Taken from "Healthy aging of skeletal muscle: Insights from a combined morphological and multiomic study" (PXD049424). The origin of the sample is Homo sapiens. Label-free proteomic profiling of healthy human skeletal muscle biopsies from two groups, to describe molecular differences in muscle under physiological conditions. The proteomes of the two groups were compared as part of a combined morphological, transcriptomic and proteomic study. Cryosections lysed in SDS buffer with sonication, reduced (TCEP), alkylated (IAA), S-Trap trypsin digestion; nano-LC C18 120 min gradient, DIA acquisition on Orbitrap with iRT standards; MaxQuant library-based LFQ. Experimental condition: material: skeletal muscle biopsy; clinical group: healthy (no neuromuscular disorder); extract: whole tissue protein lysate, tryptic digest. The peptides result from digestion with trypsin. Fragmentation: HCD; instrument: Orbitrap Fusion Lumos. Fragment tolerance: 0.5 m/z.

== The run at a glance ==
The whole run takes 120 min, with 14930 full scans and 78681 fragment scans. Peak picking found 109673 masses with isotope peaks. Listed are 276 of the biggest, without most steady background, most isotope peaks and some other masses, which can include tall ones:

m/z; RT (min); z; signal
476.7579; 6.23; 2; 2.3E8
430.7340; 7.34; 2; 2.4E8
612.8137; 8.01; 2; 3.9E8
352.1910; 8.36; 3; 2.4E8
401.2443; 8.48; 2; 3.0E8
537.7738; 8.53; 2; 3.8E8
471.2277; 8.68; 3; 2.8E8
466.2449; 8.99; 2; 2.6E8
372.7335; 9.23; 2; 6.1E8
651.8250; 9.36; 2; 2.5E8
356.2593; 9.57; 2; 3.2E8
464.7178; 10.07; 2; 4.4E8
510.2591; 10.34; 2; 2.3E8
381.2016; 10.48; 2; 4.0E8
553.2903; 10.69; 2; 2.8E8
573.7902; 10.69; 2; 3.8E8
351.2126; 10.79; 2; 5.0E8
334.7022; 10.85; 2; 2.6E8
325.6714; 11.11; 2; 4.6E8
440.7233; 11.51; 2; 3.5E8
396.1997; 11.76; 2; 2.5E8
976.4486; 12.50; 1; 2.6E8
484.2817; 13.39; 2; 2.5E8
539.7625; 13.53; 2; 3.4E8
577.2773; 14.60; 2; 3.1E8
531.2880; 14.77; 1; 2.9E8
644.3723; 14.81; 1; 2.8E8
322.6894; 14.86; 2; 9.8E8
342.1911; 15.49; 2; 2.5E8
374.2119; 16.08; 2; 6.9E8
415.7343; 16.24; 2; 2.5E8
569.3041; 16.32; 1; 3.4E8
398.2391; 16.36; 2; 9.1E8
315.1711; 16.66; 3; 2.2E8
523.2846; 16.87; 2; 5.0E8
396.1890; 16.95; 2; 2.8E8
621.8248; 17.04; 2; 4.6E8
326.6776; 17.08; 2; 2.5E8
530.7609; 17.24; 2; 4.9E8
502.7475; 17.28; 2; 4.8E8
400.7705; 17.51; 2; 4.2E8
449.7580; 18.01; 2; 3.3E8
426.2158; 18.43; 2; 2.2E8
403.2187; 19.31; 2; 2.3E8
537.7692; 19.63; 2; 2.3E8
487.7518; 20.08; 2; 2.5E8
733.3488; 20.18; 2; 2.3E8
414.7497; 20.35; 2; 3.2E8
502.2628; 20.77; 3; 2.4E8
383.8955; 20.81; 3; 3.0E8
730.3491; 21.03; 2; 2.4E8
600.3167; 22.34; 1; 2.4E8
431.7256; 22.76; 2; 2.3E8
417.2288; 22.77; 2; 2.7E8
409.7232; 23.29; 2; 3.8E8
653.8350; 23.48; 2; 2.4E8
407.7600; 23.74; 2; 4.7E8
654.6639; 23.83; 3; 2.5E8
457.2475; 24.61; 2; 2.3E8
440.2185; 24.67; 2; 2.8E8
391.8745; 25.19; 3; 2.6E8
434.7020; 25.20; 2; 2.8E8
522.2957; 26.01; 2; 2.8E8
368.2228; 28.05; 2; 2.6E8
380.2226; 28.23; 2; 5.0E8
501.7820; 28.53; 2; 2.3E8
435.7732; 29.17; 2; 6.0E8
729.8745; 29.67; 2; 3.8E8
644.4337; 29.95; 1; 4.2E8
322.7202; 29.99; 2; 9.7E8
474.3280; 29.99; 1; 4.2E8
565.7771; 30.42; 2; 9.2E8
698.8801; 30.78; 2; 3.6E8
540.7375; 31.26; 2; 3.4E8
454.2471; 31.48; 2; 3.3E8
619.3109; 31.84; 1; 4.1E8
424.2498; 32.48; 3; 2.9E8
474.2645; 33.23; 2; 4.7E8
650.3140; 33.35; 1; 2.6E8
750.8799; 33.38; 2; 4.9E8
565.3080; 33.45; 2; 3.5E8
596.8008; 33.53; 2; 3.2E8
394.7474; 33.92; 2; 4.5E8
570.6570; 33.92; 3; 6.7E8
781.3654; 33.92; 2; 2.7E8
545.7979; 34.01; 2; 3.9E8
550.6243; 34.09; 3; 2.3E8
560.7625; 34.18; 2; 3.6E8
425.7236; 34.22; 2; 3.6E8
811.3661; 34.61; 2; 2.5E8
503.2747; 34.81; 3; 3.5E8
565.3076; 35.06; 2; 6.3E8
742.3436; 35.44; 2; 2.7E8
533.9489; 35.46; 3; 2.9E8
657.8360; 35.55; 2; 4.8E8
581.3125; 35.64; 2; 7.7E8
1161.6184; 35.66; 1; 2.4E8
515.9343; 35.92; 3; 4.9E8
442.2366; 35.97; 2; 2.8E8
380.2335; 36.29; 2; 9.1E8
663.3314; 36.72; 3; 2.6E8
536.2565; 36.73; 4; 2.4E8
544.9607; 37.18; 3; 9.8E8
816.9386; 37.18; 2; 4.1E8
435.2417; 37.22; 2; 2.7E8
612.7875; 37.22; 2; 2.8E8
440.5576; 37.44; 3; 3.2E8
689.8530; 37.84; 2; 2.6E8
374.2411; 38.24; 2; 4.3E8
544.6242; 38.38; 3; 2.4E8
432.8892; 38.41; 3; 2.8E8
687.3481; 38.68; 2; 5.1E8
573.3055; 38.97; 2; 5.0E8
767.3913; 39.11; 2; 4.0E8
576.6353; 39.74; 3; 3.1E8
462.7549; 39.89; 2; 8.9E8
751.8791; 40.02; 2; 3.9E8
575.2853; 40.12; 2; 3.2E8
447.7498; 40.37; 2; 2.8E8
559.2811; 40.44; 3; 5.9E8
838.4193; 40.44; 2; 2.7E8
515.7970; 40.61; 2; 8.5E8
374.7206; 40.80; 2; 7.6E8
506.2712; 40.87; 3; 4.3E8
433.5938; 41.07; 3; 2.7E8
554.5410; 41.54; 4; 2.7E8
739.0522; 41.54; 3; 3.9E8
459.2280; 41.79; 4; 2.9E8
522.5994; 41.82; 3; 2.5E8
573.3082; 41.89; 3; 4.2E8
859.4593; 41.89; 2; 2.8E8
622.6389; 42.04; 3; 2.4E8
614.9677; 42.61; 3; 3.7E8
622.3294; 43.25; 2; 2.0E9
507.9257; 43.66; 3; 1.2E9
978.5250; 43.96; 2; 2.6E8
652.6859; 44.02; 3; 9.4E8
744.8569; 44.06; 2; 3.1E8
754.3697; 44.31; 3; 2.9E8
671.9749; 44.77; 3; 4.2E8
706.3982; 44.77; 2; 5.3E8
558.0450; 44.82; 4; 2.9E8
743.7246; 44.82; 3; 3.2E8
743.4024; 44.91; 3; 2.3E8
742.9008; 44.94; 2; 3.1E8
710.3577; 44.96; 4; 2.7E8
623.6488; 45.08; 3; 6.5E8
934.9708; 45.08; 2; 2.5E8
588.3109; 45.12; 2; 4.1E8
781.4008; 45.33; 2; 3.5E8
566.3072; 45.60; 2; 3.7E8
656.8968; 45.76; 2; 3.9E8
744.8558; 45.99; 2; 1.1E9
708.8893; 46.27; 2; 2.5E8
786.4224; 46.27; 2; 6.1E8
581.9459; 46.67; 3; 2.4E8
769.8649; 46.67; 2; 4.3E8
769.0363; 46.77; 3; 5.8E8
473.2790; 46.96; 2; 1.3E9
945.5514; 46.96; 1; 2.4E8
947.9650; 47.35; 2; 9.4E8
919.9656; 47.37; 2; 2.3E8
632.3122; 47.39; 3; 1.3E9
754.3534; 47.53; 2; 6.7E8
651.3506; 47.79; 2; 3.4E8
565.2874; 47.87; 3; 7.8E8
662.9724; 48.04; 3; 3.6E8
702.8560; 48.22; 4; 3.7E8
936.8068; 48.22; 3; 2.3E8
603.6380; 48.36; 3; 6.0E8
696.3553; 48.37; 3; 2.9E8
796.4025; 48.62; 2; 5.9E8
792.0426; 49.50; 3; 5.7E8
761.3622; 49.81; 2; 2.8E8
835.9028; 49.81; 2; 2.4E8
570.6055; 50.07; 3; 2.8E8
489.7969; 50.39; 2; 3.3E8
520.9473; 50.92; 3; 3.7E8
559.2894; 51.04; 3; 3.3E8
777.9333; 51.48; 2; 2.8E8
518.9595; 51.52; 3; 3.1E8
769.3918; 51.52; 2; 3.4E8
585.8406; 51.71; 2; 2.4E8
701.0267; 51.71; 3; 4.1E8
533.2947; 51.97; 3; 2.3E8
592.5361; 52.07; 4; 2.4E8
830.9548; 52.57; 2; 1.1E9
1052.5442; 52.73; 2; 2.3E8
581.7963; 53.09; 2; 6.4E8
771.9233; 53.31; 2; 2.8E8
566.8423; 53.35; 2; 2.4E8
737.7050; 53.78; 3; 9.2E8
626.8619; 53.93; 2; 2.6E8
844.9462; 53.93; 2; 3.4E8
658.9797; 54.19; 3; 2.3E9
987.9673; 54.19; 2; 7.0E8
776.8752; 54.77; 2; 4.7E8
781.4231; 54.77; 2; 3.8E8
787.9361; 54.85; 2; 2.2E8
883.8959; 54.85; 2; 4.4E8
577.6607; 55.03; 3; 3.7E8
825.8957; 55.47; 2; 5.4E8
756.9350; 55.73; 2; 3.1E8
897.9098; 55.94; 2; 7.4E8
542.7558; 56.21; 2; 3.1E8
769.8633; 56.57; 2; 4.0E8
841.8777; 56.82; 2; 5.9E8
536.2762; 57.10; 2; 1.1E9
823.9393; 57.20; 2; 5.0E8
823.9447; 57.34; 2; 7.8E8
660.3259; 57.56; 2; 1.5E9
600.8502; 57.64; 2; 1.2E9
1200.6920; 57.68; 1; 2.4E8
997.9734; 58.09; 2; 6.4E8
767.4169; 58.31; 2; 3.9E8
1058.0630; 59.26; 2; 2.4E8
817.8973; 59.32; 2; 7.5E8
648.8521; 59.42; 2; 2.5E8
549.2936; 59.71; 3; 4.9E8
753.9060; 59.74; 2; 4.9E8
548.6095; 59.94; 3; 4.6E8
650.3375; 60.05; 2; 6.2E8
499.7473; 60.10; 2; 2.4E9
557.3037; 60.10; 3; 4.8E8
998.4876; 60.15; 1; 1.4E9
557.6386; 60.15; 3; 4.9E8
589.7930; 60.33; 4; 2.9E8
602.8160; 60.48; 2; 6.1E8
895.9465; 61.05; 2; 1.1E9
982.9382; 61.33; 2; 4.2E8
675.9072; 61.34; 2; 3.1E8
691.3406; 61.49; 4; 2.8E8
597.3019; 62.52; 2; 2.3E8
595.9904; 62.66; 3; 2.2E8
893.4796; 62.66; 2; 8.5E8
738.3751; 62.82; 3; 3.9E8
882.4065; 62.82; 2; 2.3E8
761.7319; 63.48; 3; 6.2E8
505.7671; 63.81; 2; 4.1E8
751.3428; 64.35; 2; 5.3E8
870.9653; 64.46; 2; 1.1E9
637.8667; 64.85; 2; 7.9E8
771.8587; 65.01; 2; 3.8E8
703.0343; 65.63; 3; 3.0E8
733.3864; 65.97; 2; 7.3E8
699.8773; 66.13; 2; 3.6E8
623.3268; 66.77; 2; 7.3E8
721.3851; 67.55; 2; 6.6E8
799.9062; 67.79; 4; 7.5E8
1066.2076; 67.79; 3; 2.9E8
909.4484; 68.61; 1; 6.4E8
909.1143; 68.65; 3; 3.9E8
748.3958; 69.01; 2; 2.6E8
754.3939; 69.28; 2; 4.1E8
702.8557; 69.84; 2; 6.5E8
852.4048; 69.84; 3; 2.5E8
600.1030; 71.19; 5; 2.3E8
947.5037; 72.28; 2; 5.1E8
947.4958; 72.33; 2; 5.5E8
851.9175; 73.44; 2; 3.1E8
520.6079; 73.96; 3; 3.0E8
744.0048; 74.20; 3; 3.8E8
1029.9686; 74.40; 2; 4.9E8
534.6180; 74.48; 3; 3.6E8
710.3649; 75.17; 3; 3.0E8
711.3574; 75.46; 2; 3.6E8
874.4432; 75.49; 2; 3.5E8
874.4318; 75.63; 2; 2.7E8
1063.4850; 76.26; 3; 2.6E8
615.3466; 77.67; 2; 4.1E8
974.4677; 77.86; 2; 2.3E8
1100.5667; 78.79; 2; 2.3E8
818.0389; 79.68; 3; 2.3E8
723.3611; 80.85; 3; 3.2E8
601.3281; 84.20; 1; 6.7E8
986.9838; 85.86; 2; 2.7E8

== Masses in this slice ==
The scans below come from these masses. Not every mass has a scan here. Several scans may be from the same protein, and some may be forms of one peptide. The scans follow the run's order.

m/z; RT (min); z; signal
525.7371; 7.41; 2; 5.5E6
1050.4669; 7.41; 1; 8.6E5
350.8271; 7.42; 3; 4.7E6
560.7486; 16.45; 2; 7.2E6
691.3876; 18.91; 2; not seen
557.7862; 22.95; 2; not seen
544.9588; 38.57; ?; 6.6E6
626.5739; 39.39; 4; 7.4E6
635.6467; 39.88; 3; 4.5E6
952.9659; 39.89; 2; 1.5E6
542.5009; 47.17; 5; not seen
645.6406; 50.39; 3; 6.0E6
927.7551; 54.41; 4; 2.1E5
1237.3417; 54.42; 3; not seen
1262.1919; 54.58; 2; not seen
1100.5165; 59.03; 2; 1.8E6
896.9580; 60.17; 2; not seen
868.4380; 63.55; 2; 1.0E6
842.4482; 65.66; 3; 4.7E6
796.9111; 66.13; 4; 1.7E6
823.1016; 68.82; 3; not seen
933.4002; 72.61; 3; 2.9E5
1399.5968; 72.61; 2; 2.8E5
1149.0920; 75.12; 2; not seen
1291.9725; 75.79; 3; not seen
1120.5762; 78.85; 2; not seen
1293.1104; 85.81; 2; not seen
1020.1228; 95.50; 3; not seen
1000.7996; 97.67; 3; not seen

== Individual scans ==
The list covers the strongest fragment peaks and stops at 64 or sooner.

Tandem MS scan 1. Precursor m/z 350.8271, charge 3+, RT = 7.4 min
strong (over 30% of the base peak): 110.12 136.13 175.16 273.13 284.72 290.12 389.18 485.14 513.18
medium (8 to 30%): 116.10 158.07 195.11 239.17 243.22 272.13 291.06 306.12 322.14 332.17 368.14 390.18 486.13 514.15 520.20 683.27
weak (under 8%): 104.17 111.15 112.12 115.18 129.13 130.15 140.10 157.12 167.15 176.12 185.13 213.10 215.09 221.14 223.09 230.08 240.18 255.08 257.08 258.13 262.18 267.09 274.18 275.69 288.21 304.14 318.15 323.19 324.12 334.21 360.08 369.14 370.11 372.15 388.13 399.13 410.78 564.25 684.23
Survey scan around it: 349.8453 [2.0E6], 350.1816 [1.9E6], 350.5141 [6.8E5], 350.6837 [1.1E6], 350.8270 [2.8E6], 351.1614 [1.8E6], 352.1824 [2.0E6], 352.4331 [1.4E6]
Fragment assignments:
mz,ion
175.16,y1
290.12,y2
389.18,y3
195.11,y3^2+
520.20,y4
683.27,y5
410.78,y6^2+
116.10,b2^2+
368.14,b3
157.12,y1-H2O
158.07,y1-NH3
272.13,y2-H2O
273.13,y2-NH3
213.10,b2-H2O
513.18,b4-H2O
110.12,immonium H
136.13,immonium Y
390.18,y3 13C
514.15,b4-H2O 13C
684.23,y5 13C
Proposed peptide: ETHYMVDR
Match confidence: 99%

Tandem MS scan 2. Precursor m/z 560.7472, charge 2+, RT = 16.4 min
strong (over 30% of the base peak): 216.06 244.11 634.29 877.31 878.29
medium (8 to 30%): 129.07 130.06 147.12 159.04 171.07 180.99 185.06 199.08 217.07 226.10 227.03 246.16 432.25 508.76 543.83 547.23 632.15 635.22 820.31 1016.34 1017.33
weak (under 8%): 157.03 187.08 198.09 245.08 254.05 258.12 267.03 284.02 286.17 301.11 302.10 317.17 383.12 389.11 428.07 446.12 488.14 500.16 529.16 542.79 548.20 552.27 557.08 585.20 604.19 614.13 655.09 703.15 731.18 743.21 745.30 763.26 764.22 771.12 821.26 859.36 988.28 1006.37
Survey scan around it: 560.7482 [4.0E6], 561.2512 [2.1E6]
Fragment assignments:
mz,ion
147.12,y1
246.16,y2
432.25,y3
547.23,y4
634.29,y5
763.26,y6
820.31,y7
877.31,y8
1006.37,y9
244.11,b2
301.11,b3
129.07,y1-H2O
130.06,y1-NH3
529.16,y4-H2O
745.30,y6-H2O
859.36,y8-H2O
226.10,b2-H2O
284.02,b3-NH3
557.08,b6-NH3
216.06,a2
159.04,immonium W
548.20,y4 13C
635.22,y5 13C
764.22,y6 13C
821.26,y7 13C
878.29,y8 13C
Proposed peptide: NEGGESDWVK
Match confidence: 99%

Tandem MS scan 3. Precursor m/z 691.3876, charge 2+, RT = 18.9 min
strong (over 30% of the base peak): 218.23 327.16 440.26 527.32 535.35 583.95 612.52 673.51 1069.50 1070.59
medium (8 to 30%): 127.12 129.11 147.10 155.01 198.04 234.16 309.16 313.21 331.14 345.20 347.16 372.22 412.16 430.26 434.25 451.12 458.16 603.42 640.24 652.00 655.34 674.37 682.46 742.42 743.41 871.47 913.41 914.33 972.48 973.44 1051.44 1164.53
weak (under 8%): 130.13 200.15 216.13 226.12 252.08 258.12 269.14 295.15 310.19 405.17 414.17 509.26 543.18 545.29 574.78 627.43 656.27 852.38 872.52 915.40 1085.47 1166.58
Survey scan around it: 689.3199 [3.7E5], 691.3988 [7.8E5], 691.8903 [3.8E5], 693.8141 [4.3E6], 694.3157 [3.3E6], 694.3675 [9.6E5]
Fragment assignments:
mz,ion
147.10,y1
218.23,y2
331.14,y3
430.26,y4
527.32,y5
655.34,y6
742.42,y7
372.22,y7^2+
871.47,y8
972.48,y9
1069.50,y10
535.35,y10^2+
1166.58,y11
583.95,y11^2+
612.52,y12^2+
216.13,b3
640.24,b7
1051.44,b11
1164.53,b12
129.11,y1-H2O
200.15,y2-H2O
412.16,y4-H2O
509.26,y5-H2O
603.42,y12-H2O^2+
198.04,b3-H2O
295.15,b4-H2O
313.21,y3-H2O or b4
682.46,prec-H2O^2+
743.41,y7 13C
872.52,y8 13C
973.44,y9 13C
1070.59,y10 13C
Proposed peptide: GTGPPTESKPVIAK
Match confidence: 99%

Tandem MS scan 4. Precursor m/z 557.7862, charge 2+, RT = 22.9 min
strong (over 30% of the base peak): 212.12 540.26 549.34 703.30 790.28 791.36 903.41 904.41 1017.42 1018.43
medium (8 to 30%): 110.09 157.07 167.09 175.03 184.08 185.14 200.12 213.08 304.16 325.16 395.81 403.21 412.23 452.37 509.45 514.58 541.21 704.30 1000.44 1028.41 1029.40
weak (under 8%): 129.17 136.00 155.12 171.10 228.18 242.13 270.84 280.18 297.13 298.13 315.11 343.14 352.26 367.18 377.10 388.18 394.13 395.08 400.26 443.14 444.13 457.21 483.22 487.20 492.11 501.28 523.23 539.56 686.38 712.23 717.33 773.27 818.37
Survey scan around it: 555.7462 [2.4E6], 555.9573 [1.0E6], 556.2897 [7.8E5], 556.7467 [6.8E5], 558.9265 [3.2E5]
Fragment assignments:
mz,ion
175.03,y1
304.16,y2
403.21,y3
540.26,y4
703.30,y5
352.26,y5^2+
790.28,y6
395.81,y6^2+
903.41,y7
452.37,y7^2+
1017.42,y8
509.45,y8^2+
212.12,b2
325.16,b3
412.23,b4
712.23,b6
157.07,y1-H2O
523.23,y4-NH3
686.38,y5-NH3
773.27,y6-NH3
1000.44,y8-NH3
394.13,b4-H2O
395.08,b4-NH3
184.08,a2
297.13,a3
110.09,immonium H
136.00,immonium Y
541.21,y4 13C
704.30,y5 13C
791.36,y6 13C
904.41,y7 13C
1018.43,y8 13C
Proposed peptide: PNLSYHVER
Match confidence: 99%

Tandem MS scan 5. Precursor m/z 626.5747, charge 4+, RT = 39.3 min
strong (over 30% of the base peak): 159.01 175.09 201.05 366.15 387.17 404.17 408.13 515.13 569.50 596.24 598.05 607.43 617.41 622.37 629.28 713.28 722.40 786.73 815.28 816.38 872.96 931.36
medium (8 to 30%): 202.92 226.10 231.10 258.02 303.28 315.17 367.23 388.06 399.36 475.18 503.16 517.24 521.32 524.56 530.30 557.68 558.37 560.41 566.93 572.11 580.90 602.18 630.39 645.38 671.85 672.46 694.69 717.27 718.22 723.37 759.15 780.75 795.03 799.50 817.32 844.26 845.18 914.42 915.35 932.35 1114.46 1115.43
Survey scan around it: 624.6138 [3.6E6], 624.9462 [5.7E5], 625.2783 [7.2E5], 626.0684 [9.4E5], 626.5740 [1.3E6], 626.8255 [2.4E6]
Fragment assignments:
mz,ion
175.09,y1
387.17,y3
515.13,y4
629.28,y5
315.17,y5^2+
815.28,y6
408.13,y6^2+
914.42,y7
1114.46,y9
607.43,y10^2+
671.85,y11^2+
722.40,y12^2+
786.73,y13^2+
596.24,y15^3+
366.15,b3
503.16,b4
602.18,b5
717.27,b6
931.36,b8
580.90,b10^2+
645.38,b11^2+
694.69,b12^2+
795.03,b14^2+
201.05,a2
475.18,a4
530.30,b9^2+ or b14^3+
713.28,y18^3+ or y12-H2O^2+
844.26,b15^2+ or y14^2+
159.01,immonium W
388.06,y3 13C
630.39,y5 13C
932.35,b8 13C
1115.43,y9 13C
Proposed peptide: DLHHVDVDKTEVSLVWNKPDR at M+1
Match confidence: 90%

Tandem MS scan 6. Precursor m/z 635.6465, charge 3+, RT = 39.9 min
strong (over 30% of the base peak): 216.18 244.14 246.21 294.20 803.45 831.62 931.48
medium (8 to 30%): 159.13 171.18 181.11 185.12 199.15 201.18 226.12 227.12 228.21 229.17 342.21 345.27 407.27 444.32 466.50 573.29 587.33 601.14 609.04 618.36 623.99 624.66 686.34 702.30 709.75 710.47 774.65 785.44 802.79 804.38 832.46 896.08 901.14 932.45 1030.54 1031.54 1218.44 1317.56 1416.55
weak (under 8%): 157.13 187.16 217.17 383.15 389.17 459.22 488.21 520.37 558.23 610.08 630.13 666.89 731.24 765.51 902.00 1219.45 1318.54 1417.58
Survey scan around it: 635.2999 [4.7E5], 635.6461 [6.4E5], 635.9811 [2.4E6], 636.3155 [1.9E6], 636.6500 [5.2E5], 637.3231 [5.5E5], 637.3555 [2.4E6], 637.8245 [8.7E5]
Against scan 2, the neutral mass is about 784.44 Da heavier. Recurring here: scan 2's b2 and y2. Moved by the same mass: that scan's y1 to 931.48 (y8 here).
Fragment assignments:
mz,ion
246.21,y2
345.27,y3
444.32,y4
573.29,y5
702.30,y6
803.45,y7
931.48,y8
466.50,y8^2+
1030.54,y9
609.04,y10^2+
709.75,y12^2+
774.65,y13^2+
802.79,y14^2+
831.62,y15^2+
896.08,y16^2+
244.14,b2
731.24,b13^2+
229.17,y2-NH3
785.44,y7-H2O
765.51,y13-H2O^2+
226.12,b2-H2O
216.18,a2
459.22,a5
159.13,immonium W
804.38,y7 13C
932.45,y8 13C
1031.54,y9 13C
Proposed peptide: NEGGESDWVKTEEVVVK
Match confidence: 99%

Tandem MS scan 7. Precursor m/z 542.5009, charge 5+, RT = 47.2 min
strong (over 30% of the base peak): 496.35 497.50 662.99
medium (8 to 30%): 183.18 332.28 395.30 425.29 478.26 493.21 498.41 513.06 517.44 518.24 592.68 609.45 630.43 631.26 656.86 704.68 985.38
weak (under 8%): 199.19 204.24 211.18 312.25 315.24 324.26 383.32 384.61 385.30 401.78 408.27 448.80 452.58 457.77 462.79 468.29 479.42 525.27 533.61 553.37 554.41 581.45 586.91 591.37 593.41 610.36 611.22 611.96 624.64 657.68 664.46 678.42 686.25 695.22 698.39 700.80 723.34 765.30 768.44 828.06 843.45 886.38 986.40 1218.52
Fragment assignments:
mz,ion
204.24,y2
332.28,y3
768.44,y7
704.68,y13^2+
592.68,y16^3+
630.43,y17^3+
662.99,y18^3+
199.19,b2
312.25,b3
425.29,b4
496.35,b5
609.45,b6
315.24,y3-NH3
478.26,b5-H2O
591.37,b6-H2O
468.29,a5
581.45,a6
610.36,b6 13C
Proposed peptide: TPILAINPIDRPGEPENLHIADKGK
Match confidence: 99%

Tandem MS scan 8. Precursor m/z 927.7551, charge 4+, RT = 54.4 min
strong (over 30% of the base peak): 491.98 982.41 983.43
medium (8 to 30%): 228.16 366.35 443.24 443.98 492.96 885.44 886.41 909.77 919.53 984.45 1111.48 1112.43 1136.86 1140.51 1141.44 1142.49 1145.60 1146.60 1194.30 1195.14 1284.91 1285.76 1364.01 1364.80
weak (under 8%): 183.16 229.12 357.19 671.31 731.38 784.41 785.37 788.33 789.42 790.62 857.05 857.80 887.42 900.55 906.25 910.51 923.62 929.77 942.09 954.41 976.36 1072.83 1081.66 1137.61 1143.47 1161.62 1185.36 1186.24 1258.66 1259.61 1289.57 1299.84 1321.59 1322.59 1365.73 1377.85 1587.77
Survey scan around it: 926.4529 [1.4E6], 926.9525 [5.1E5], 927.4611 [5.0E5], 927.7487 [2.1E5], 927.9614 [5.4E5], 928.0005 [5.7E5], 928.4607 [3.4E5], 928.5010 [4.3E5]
Fragment assignments:
mz,ion
731.38,y6
366.35,y6^2+
788.33,y7
885.44,y8
443.24,y8^2+
982.41,y9
491.98,y9^2+
1111.48,y10
1321.59,y12
1284.91,y24^2+
1377.85,y26^2+
228.16,b2
671.31,b6
784.41,b7
954.41,b9
1140.51,b11
1072.83,b21^2+
1136.86,b22^2+
1194.30,b23^2+
1364.01,b26^2+
909.77,b26^3+
983.43,y9 13C
Proposed peptide: VKAENEIGIGEPSLPSRPVVAKDPIEPPGPPTNFR
Match confidence: 90%

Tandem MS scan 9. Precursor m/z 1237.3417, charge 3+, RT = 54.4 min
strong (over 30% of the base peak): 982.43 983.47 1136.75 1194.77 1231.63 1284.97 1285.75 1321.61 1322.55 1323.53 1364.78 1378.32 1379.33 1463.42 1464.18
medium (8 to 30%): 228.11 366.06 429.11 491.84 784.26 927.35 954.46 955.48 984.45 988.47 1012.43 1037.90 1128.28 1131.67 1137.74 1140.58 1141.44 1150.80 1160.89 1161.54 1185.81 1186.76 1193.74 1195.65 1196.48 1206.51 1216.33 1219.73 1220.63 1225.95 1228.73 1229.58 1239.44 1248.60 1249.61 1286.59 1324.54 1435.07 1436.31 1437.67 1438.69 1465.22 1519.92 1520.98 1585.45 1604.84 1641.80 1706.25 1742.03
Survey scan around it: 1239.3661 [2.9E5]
Fragment assignments:
mz,ion
1322.55,y12
1284.97,y24^2+
1378.32,y26^2+
1435.07,y27^2+
1463.42,y28^2+
1519.92,y29^2+
1641.80,y31^2+
1706.25,y32^2+
1161.54,y33^3+
228.11,b2
784.26,b7
954.46,b9
1140.58,b11
1219.73,b12-H2O
1604.84,b16-NH3
1136.75,y21^2+ or b22^2+
1437.67,y13 or b14
1141.44,b11 13C
1323.53,y12 13C
Proposed peptide: VKAENEIGIGEPSLPSRPVVAKDPIEPPGPPTN(+0.98)FR at M+1
Match confidence: 55%
Also possible: VKAENEIGIGEPSLPSRPVVAKDPIEPPGPPTNFR at M+2 (25%); VKAEN(+0.98)EIGIGEPSLPSRPVVAKDPIEPPGPPTNFR at M+1 (5%)
Deamidation and a 13C precursor both add about 1 Da.

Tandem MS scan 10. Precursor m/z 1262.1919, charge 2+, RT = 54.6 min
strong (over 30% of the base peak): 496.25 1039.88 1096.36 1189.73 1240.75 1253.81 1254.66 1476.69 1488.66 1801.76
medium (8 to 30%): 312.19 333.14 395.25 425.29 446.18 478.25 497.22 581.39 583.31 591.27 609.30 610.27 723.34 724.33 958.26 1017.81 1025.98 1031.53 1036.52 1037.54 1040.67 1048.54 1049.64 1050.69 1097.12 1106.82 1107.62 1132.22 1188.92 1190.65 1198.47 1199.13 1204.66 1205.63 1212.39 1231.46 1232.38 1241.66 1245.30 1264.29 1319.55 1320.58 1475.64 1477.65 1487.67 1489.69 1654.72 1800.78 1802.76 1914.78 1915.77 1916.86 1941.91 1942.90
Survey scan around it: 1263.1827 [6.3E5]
Compared with scan 7, this peptide measures about 185.10 Da lighter. The peaks in common include that scan's b3, b4, b5 and b6. Moved by the same mass: that scan's y7 to 583.31 (y5 here).
Fragment assignments:
mz,ion
333.14,y3
446.18,y4
583.31,y5
1036.52,y9
1319.55,y12
1475.64,y13
1800.78,y16
1914.78,y17
1106.82,y20^2+
312.19,b3
425.29,b4
496.25,b5
609.30,b6
723.34,b7
1048.54,b10
1204.66,b11
1487.67,b14
1039.88,b19^2+
1096.36,b20^2+
478.25,b5-H2O
591.27,b6-H2O
1031.53,b10-NH3
581.39,a6
497.22,b5 13C
610.27,b6 13C
724.33,b7 13C
1205.63,b11 13C
Proposed peptide: TPILAINPIDRPGEPENLHIADK
Match confidence: 90%

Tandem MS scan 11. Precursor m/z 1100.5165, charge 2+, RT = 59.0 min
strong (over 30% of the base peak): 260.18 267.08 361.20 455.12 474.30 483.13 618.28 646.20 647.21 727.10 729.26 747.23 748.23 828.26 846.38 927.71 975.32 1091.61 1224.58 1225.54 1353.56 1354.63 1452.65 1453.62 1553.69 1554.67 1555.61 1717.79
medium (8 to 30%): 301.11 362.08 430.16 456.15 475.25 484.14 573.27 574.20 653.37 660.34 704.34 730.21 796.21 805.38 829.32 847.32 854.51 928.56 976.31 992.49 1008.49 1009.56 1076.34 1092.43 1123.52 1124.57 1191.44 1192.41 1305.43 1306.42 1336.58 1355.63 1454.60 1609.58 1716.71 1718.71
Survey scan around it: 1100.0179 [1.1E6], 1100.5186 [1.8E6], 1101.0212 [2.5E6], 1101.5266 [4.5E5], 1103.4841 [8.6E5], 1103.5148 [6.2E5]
Fragment assignments: nothing assigned
Proposed peptide: none found

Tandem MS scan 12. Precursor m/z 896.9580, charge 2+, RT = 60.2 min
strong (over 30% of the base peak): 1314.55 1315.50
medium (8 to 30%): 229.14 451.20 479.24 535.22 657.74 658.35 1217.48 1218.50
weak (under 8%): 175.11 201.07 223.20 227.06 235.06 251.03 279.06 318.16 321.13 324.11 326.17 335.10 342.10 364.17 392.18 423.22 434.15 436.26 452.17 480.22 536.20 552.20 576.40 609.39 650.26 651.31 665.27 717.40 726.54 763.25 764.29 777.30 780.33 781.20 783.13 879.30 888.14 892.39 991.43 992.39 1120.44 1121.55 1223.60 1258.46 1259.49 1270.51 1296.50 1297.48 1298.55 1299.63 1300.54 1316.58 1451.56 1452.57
Fragment assignments:
mz,ion
335.10,y2
535.22,y4
650.26,y5
763.25,y6
892.39,y7
991.43,y8
1120.44,y9
1217.48,y10
609.39,y10^2+
1314.55,y11
657.74,y11^2+
1451.56,y12
229.14,b2
342.10,b3
479.24,b4
576.40,b5
1258.46,b11
1296.50,y11-H2O
1297.48,y11-NH3
717.40,y12-H2O^2+
324.11,b3-H2O
201.07,a2
451.20,a4
480.22,b4 13C
536.20,y4 13C
651.31,y5 13C
764.29,y6 13C
992.39,y8 13C
1121.55,y9 13C
1218.50,y10 13C
1259.49,b11 13C
1298.55,y11-NH3 13C
1315.50,y11 13C
1452.57,y12 13C
Proposed peptide: DILHPPEVELDVTC(+57.02)R
Match confidence: 90%

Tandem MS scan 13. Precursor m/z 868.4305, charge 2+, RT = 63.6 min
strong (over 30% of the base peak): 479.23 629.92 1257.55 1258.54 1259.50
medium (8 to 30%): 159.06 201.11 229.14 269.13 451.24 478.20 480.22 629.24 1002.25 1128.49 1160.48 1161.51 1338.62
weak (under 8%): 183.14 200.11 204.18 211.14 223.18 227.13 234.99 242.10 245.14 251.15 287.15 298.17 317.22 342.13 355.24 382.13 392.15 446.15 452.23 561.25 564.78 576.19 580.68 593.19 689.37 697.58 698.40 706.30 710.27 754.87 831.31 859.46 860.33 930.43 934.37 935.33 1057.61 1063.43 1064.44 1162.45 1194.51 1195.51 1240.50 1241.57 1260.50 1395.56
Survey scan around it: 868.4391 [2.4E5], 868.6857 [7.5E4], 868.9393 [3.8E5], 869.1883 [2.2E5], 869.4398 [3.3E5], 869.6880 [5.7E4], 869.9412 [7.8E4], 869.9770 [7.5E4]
Compared with scan 12, this peptide measures about 57.05 Da lighter. The peaks in common include scan 12's b2, b3, b4 and b11. Moved by the same mass: that scan's y4 to 478.20, y5 to 593.19, y6 to 706.30, y8 to 934.37, y9 to 1063.43.
Fragment assignments:
mz,ion
478.20,y4
593.19,y5
706.30,y6
934.37,y8
1063.43,y9
1160.48,y10
1257.55,y11
629.24,y11^2+
229.14,b2
342.13,b3
479.23,b4
1258.54,b11
211.14,b2-H2O
201.11,a2
451.24,a4
859.46,prec-H2O^2+
480.22,b4 13C
1259.50,b11 13C
Proposed peptide: DILHPPEVELDVTCR
Match confidence: 90%

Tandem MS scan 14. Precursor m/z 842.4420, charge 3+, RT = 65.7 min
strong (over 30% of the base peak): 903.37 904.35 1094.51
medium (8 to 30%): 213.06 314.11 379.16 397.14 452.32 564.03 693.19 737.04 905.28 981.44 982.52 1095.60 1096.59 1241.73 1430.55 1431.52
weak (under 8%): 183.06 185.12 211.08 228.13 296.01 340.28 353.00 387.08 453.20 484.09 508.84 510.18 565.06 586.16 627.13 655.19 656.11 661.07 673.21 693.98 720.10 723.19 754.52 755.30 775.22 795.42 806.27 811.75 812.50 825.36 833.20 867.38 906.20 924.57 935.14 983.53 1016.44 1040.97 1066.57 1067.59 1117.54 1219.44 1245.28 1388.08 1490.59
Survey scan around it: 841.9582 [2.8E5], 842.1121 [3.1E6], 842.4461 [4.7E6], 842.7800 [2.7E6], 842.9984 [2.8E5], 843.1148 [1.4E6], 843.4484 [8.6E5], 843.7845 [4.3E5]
Fragment assignments:
mz,ion
564.03,y4
693.19,y5
806.27,y6
903.37,y7
452.32,y7^2+
1016.44,y8
508.84,y8^2+
1117.54,y9
1430.55,y12
228.13,b2
981.44,b19^2+
387.08,y3-NH3
211.08,b2-NH3
795.42,b8-NH3
904.35,y7 13C
1431.52,y12 13C
Proposed peptide: VKAEN(+0.98)IVGLGLPDTTIPIEC(+57.02)QEK
Match confidence: 55%
Also possible: VKAENIVGLGLPDTTIPIEC(+57.02)QEK at M+1 (10%)
Deamidation and a 13C precursor both add about 1 Da.

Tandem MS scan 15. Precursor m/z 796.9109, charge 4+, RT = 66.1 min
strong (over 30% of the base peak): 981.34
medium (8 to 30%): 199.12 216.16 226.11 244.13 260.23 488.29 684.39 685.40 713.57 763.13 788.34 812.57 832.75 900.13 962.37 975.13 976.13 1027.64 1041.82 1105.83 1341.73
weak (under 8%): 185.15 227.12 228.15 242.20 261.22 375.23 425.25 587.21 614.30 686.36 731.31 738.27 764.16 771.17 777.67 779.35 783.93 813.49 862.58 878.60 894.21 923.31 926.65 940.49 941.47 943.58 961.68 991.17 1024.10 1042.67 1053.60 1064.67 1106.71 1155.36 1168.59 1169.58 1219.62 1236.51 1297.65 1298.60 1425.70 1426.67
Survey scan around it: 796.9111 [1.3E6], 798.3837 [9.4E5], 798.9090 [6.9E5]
Fragment assignments:
mz,ion
260.23,y2
375.23,y3
488.29,y4
684.39,y6
940.49,y8
1053.60,y9
1168.59,y10
1297.65,y11
1425.70,y12
713.57,y12^2+
763.13,y13^2+
926.65,y16^2+
991.17,y17^2+
1041.82,y18^2+
1105.83,y19^2+
1155.36,y20^2+
832.75,y21^3+
981.34,y26^3+
244.13,b2
731.31,b13^2+
242.20,y2-H2O
226.11,b2-H2O
216.16,a2
812.57,y7 or y14^2+
685.40,y6 13C
1169.58,y10 13C
1298.60,y11 13C
1426.67,y12 13C
Proposed peptide: NEGGESDWVKTEEVVVKEDLQKPVLDLK at M+1
Match confidence: 70%

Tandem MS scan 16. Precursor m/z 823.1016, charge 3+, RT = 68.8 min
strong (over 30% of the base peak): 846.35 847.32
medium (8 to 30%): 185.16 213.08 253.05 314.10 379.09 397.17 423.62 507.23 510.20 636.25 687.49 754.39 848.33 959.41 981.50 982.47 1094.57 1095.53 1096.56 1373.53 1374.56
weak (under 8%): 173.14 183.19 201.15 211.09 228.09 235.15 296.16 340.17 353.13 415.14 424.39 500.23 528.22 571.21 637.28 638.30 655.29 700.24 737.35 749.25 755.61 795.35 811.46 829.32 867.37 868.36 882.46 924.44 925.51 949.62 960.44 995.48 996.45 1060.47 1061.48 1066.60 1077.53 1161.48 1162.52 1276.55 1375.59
Fragment assignments:
mz,ion
507.23,y4
636.25,y5
749.25,y6
846.35,y7
423.62,y7^2+
959.41,y8
1060.47,y9
1161.48,y10
1276.55,y11
1373.53,y12
687.49,y12^2+
228.09,b2
655.29,b6
754.39,b7
924.44,b9
981.50,b10
1094.57,b11
211.09,b2-NH3
737.35,b7-NH3
397.17,b8-H2O^2+
1077.53,b11-NH3
847.32,y7 13C
982.47,b10 13C
1061.48,y9 13C
1095.53,b11 13C
1162.52,y10 13C
1374.56,y12 13C
Proposed peptide: VKAENIVGLGLPDTTIPIECQEK
Match confidence: 90%

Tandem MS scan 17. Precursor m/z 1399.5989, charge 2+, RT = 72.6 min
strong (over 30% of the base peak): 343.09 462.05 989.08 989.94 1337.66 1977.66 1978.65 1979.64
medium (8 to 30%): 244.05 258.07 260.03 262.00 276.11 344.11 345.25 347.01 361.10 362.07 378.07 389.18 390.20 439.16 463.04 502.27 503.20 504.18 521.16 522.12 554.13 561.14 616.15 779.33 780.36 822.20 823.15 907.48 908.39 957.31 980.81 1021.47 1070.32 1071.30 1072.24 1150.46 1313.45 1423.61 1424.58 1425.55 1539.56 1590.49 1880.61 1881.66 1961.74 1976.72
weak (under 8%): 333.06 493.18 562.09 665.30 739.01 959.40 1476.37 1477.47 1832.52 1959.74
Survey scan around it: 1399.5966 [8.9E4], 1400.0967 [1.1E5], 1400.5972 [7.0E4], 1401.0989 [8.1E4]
Fragment assignments:
mz,ion
276.11,y2
389.18,y3
502.27,y4
665.30,y5
779.33,y6
907.48,y7
1423.61,y12
1976.72,y17
989.08,y17^2+
262.00,b2
361.10,b3
521.16,b4
822.20,b6
258.07,y2-H2O
1959.74,y17-NH3
244.05,b2-H2O
343.09,b3-H2O
503.20,b4-H2O
333.06,a3
493.18,a4
362.07,b3 13C
780.36,y6 13C
Proposed peptide: C(+57.02)TVC(+57.02)WDPPEDDGGC(+57.02)EIQNYILEK
Match confidence: 99%

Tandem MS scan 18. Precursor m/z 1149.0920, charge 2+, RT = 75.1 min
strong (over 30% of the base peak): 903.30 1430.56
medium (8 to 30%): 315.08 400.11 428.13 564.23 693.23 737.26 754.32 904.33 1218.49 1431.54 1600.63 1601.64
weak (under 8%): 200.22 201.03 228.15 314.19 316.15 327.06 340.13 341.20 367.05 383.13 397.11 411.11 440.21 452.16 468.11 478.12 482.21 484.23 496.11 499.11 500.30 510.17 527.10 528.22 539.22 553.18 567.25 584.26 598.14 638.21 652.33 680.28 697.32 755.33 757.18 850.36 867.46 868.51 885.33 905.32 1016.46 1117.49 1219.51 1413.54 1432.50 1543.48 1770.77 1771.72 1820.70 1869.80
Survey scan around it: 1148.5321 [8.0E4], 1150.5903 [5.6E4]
Fragment assignments:
mz,ion
564.23,y4
693.23,y5
903.30,y7
1016.46,y8
1117.49,y9
1218.49,y10
1430.56,y12
1600.63,y14
1770.77,y16
1869.80,y17
201.03,b2
315.08,b3
428.13,b4
527.10,b5
584.26,b6
697.32,b7
754.32,b8
867.46,b9
885.33,y7-H2O
1413.54,y12-NH3
411.11,b4-NH3
510.17,b5-NH3
567.25,b6-NH3
680.28,b7-NH3
737.26,b8-NH3
850.36,b9-NH3
400.11,a4
755.33,b8 13C
868.51,b9 13C
904.33,y7 13C
1219.51,y10 13C
1431.54,y12 13C
1601.64,y14 13C
1771.72,y16 13C
Proposed peptide: AENIVGLGLPDTTIPIEC(+57.02)QEK
Match confidence: 99%

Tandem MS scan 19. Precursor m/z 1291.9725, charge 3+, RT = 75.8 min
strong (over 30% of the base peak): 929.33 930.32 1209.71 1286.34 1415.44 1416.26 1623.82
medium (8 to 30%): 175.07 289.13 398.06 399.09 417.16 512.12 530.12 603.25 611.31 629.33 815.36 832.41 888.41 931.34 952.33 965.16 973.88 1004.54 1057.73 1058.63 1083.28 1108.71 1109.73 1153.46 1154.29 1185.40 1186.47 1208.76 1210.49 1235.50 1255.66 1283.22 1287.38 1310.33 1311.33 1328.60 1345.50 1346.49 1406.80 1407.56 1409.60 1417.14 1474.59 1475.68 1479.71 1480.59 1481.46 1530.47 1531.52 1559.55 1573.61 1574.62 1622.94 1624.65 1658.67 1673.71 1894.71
Fragment assignments:
mz,ion
175.07,y1
289.13,y2
603.25,y4
832.41,y7
929.33,y8
1186.47,y10
1346.49,y11
1574.62,y13
1673.71,y14
1209.71,y22^2+
1310.33,y24^2+
1415.44,y26^2+
1479.71,y27^2+
1530.47,y28^2+
1153.46,y31^3+
530.12,b5
629.33,b6
815.36,b7
1409.60,b26^2+
1328.60,y11-H2O
1406.80,y26-H2O^2+
399.09,b4-H2O
512.12,b5-H2O
1255.66,b24-H2O^2+
417.16,b4 or y7^2+
930.32,y8 13C
Proposed peptide: ETADLVWTKPLSDGGSPILGYVVEC(+57.02)Q(+0.98)KPGTAQWNR
Match confidence: 80%

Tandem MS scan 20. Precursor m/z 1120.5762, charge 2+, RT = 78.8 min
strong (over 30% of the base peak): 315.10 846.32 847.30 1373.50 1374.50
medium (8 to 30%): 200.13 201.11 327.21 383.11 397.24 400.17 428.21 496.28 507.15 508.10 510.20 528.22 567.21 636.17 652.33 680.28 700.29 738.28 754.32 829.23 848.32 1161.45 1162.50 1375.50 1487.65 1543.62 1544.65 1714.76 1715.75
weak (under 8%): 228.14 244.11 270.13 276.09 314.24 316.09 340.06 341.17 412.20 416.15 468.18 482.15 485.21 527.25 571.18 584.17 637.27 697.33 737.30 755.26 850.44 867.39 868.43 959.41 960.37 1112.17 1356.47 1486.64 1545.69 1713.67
Against scan 18, this peptide measures about 57.03 Da lighter. Shared peaks include scan 18's b3, b4, b5, b6, b7, b8 and b9. Shifted by that mass: that scan's y4 to 507.15, y5 to 636.17, y7 to 846.32, y8 to 959.41, y10 to 1161.45.
Fragment assignments:
mz,ion
276.09,y2
507.15,y4
636.17,y5
846.32,y7
959.41,y8
1161.45,y10
1373.50,y12
1486.64,y13
1543.62,y14
1713.67,y16
315.10,b3
428.21,b4
527.25,b5
584.17,b6
697.33,b7
754.32,b8
867.39,b9
1356.47,y12-NH3
510.20,b5-NH3
567.21,b6-NH3
680.28,b7-NH3
737.30,b8-NH3
850.44,b9-NH3
1162.50,b12-H2O
400.17,a4
829.23,y7-NH3 or y15^2+
755.26,b8 13C
847.30,y7 13C
Proposed peptide: AENIVGLGLPDTTIPIECQEK
Match confidence: 99%

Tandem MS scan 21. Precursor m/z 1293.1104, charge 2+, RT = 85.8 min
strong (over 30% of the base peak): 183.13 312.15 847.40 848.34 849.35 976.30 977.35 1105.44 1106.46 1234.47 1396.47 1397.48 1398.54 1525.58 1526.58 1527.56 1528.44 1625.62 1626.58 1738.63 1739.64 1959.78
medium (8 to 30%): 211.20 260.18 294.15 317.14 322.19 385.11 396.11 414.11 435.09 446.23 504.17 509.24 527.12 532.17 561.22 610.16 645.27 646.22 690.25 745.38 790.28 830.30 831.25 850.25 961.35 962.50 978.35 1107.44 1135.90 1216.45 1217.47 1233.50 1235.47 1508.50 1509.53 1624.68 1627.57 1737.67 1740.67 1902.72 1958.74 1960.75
Fragment assignments:
mz,ion
260.18,y2
446.23,y3
561.22,y4
790.28,y6
847.40,y7
976.30,y8
1105.44,y9
1233.50,y10
1396.47,y11
1525.58,y12
1624.68,y13
1737.67,y14
317.14,b4
414.11,b5
527.12,b6
848.34,b9
961.35,b10
1738.63,b16
1216.45,y10-NH3
1508.50,y12-NH3
396.11,b5-H2O
509.24,b6-H2O
610.16,b7-H2O
830.30,b9-H2O or y7-NH3
849.35,b9 13C
1106.46,y9 13C
1509.53,y12-NH3 13C
1739.64,b16 13C
Proposed peptide: DGGSPITGYLVEYQEEGTQDWIK
Match confidence: 99%

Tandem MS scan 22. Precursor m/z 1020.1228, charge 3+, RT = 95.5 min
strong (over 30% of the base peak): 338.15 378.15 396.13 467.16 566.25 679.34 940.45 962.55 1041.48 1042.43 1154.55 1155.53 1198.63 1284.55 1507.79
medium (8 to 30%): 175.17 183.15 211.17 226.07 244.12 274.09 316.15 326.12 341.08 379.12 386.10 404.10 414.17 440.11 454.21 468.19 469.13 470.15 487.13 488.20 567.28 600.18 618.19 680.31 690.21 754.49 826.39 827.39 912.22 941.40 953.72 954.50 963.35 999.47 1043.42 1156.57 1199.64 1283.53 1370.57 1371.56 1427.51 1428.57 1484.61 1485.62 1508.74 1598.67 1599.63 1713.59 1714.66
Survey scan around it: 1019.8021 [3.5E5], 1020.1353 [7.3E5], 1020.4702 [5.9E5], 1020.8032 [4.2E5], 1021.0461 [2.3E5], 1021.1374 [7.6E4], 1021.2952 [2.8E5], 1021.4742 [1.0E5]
Fragment assignments:
mz,ion
175.17,y1
338.15,y2
467.16,y3
566.25,y4
679.34,y5
826.39,y6
940.45,y7
1041.48,y8
1154.55,y9
1283.53,y10
1370.57,y11
1484.61,y13
1714.66,y15
244.12,b2
404.10,b3
618.19,b5
226.07,b2-H2O
386.10,b3-H2O
487.13,b4-H2O
600.18,b5-H2O
468.19,y3 13C
567.28,y4 13C
680.31,y5 13C
827.39,y6 13C
941.40,y7 13C
1042.43,y8 13C
1155.53,y9 13C
1371.56,y11 13C
1485.62,y13 13C
Proposed peptide: ENC(+57.02)TISWENPLDN(+0.98)GGSEITNFIVEYR
Match confidence: 55%
Also possible: ENC(+57.02)TISWEN(+0.98)PLDNGGSEITNFIVEYR (20%); ENC(+57.02)TISWENPLDNGGSEITNFIVEYR at M+1 (5%)

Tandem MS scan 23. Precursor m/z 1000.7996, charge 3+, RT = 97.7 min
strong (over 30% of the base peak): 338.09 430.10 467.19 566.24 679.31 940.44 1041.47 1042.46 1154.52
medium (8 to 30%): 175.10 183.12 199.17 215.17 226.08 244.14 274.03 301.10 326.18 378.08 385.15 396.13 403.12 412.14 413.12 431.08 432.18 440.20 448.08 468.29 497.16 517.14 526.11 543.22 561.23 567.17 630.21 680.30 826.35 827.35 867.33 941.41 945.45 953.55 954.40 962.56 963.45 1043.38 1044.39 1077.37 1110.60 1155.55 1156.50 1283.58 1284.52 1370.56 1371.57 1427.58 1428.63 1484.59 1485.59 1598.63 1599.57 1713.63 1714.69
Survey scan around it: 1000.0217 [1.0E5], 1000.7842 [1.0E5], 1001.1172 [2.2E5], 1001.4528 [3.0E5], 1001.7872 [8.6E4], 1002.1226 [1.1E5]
Fragment assignments:
mz,ion
175.10,y1
338.09,y2
467.19,y3
566.24,y4
679.31,y5
826.35,y6
940.44,y7
1041.47,y8
1154.52,y9
1283.58,y10
1370.56,y11
1427.58,y12
1484.59,y13
1598.63,y14
1713.63,y15
962.56,y17^2+
244.14,b2
448.08,b4
561.23,b5
963.45,b8
1077.37,b9
953.55,y17-H2O^2+
226.08,b2-H2O
430.10,b4-H2O
543.22,b5-H2O
630.21,b6-H2O
468.29,y3 13C
567.17,y4 13C
680.30,y5 13C
827.35,y6 13C
941.41,y7 13C
1042.46,y8 13C
1155.55,y9 13C
1284.52,y10 13C
1371.57,y11 13C
1428.63,y12 13C
1485.59,y13 13C
1599.57,y14 13C
1714.69,y15 13C
Proposed peptide: ENCTISWENPLDNGGSEITNFIVEYR
Match confidence: 99%

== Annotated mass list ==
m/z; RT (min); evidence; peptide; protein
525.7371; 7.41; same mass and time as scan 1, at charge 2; ETHYMVDR; TTN
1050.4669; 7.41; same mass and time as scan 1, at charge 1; ETHYMVDR; TTN
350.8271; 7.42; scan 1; ETHYMVDR; TTN
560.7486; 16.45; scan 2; NEGGESDWVK; TTN
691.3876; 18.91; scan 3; GTGPPTESKPVIAK; TTN
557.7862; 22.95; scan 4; PNLSYHVER; TTN
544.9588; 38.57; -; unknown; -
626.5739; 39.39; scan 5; DLHHVDVDKTEVSLVWNKPDR at M+1; TTN
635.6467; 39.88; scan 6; NEGGESDWVKTEEVVVK; TTN
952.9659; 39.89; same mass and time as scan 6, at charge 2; NEGGESDWVKTEEVVVK; TTN
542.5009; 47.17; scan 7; TPILAINPIDRPGEPENLHIADKGK; TTN
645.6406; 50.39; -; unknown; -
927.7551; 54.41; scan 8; VKAENEIGIGEPSLPSRPVVAKDPIEPPGPPTNFR; TTN
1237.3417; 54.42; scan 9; VKAENEIGIGEPSLPSRPVVAKDPIEPPGPPTN(+0.98)FR at M+1 (uncertain); TTN
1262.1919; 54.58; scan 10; TPILAINPIDRPGEPENLHIADK; TTN
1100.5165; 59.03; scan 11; unknown; -
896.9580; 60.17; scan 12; DILHPPEVELDVTC(+57.02)R; TTN
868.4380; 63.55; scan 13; DILHPPEVELDVTCR; TTN
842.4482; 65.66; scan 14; VKAEN(+0.98)IVGLGLPDTTIPIEC(+57.02)QEK (uncertain); TTN, if the peptide is right
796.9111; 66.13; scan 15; NEGGESDWVKTEEVVVKEDLQKPVLDLK at M+1 (uncertain); TTN, if the peptide is right
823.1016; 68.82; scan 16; VKAENIVGLGLPDTTIPIECQEK; TTN
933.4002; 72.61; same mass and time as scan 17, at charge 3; C(+57.02)TVC(+57.02)WDPPEDDGGC(+57.02)EIQNYILEK; TTN
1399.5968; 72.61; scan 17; C(+57.02)TVC(+57.02)WDPPEDDGGC(+57.02)EIQNYILEK; TTN
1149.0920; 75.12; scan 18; AENIVGLGLPDTTIPIEC(+57.02)QEK; TTN
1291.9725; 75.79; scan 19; ETADLVWTKPLSDGGSPILGYVVEC(+57.02)Q(+0.98)KPGTAQWNR (uncertain); TTN, if the peptide is right
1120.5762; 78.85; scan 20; AENIVGLGLPDTTIPIECQEK; TTN
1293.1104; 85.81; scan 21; DGGSPITGYLVEYQEEGTQDWIK; TTN
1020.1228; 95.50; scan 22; ENC(+57.02)TISWENPLDN(+0.98)GGSEITNFIVEYR (uncertain); TTN, if the peptide is right
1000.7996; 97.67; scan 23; ENCTISWENPLDNGGSEITNFIVEYR; TTN

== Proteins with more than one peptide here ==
- Scans 1, 2, 3, 4, 5, 6, 7, 8, 9, 10, 12, 13, 16, 17, 18, 20, 21 and 23: 15 peptides of Titin (TTN, Q8WZ42). These scans cover residues 18342-18385, 18409-18431, 18828-18842, 18943-18968, 19017-19041, 19058-19066, 19084-19091, 19106-19122, 19240-19262, 19304-19317 and 19397-19431 of its 34350 residues. Scans 14, 15, 19 and 22 may belong here too.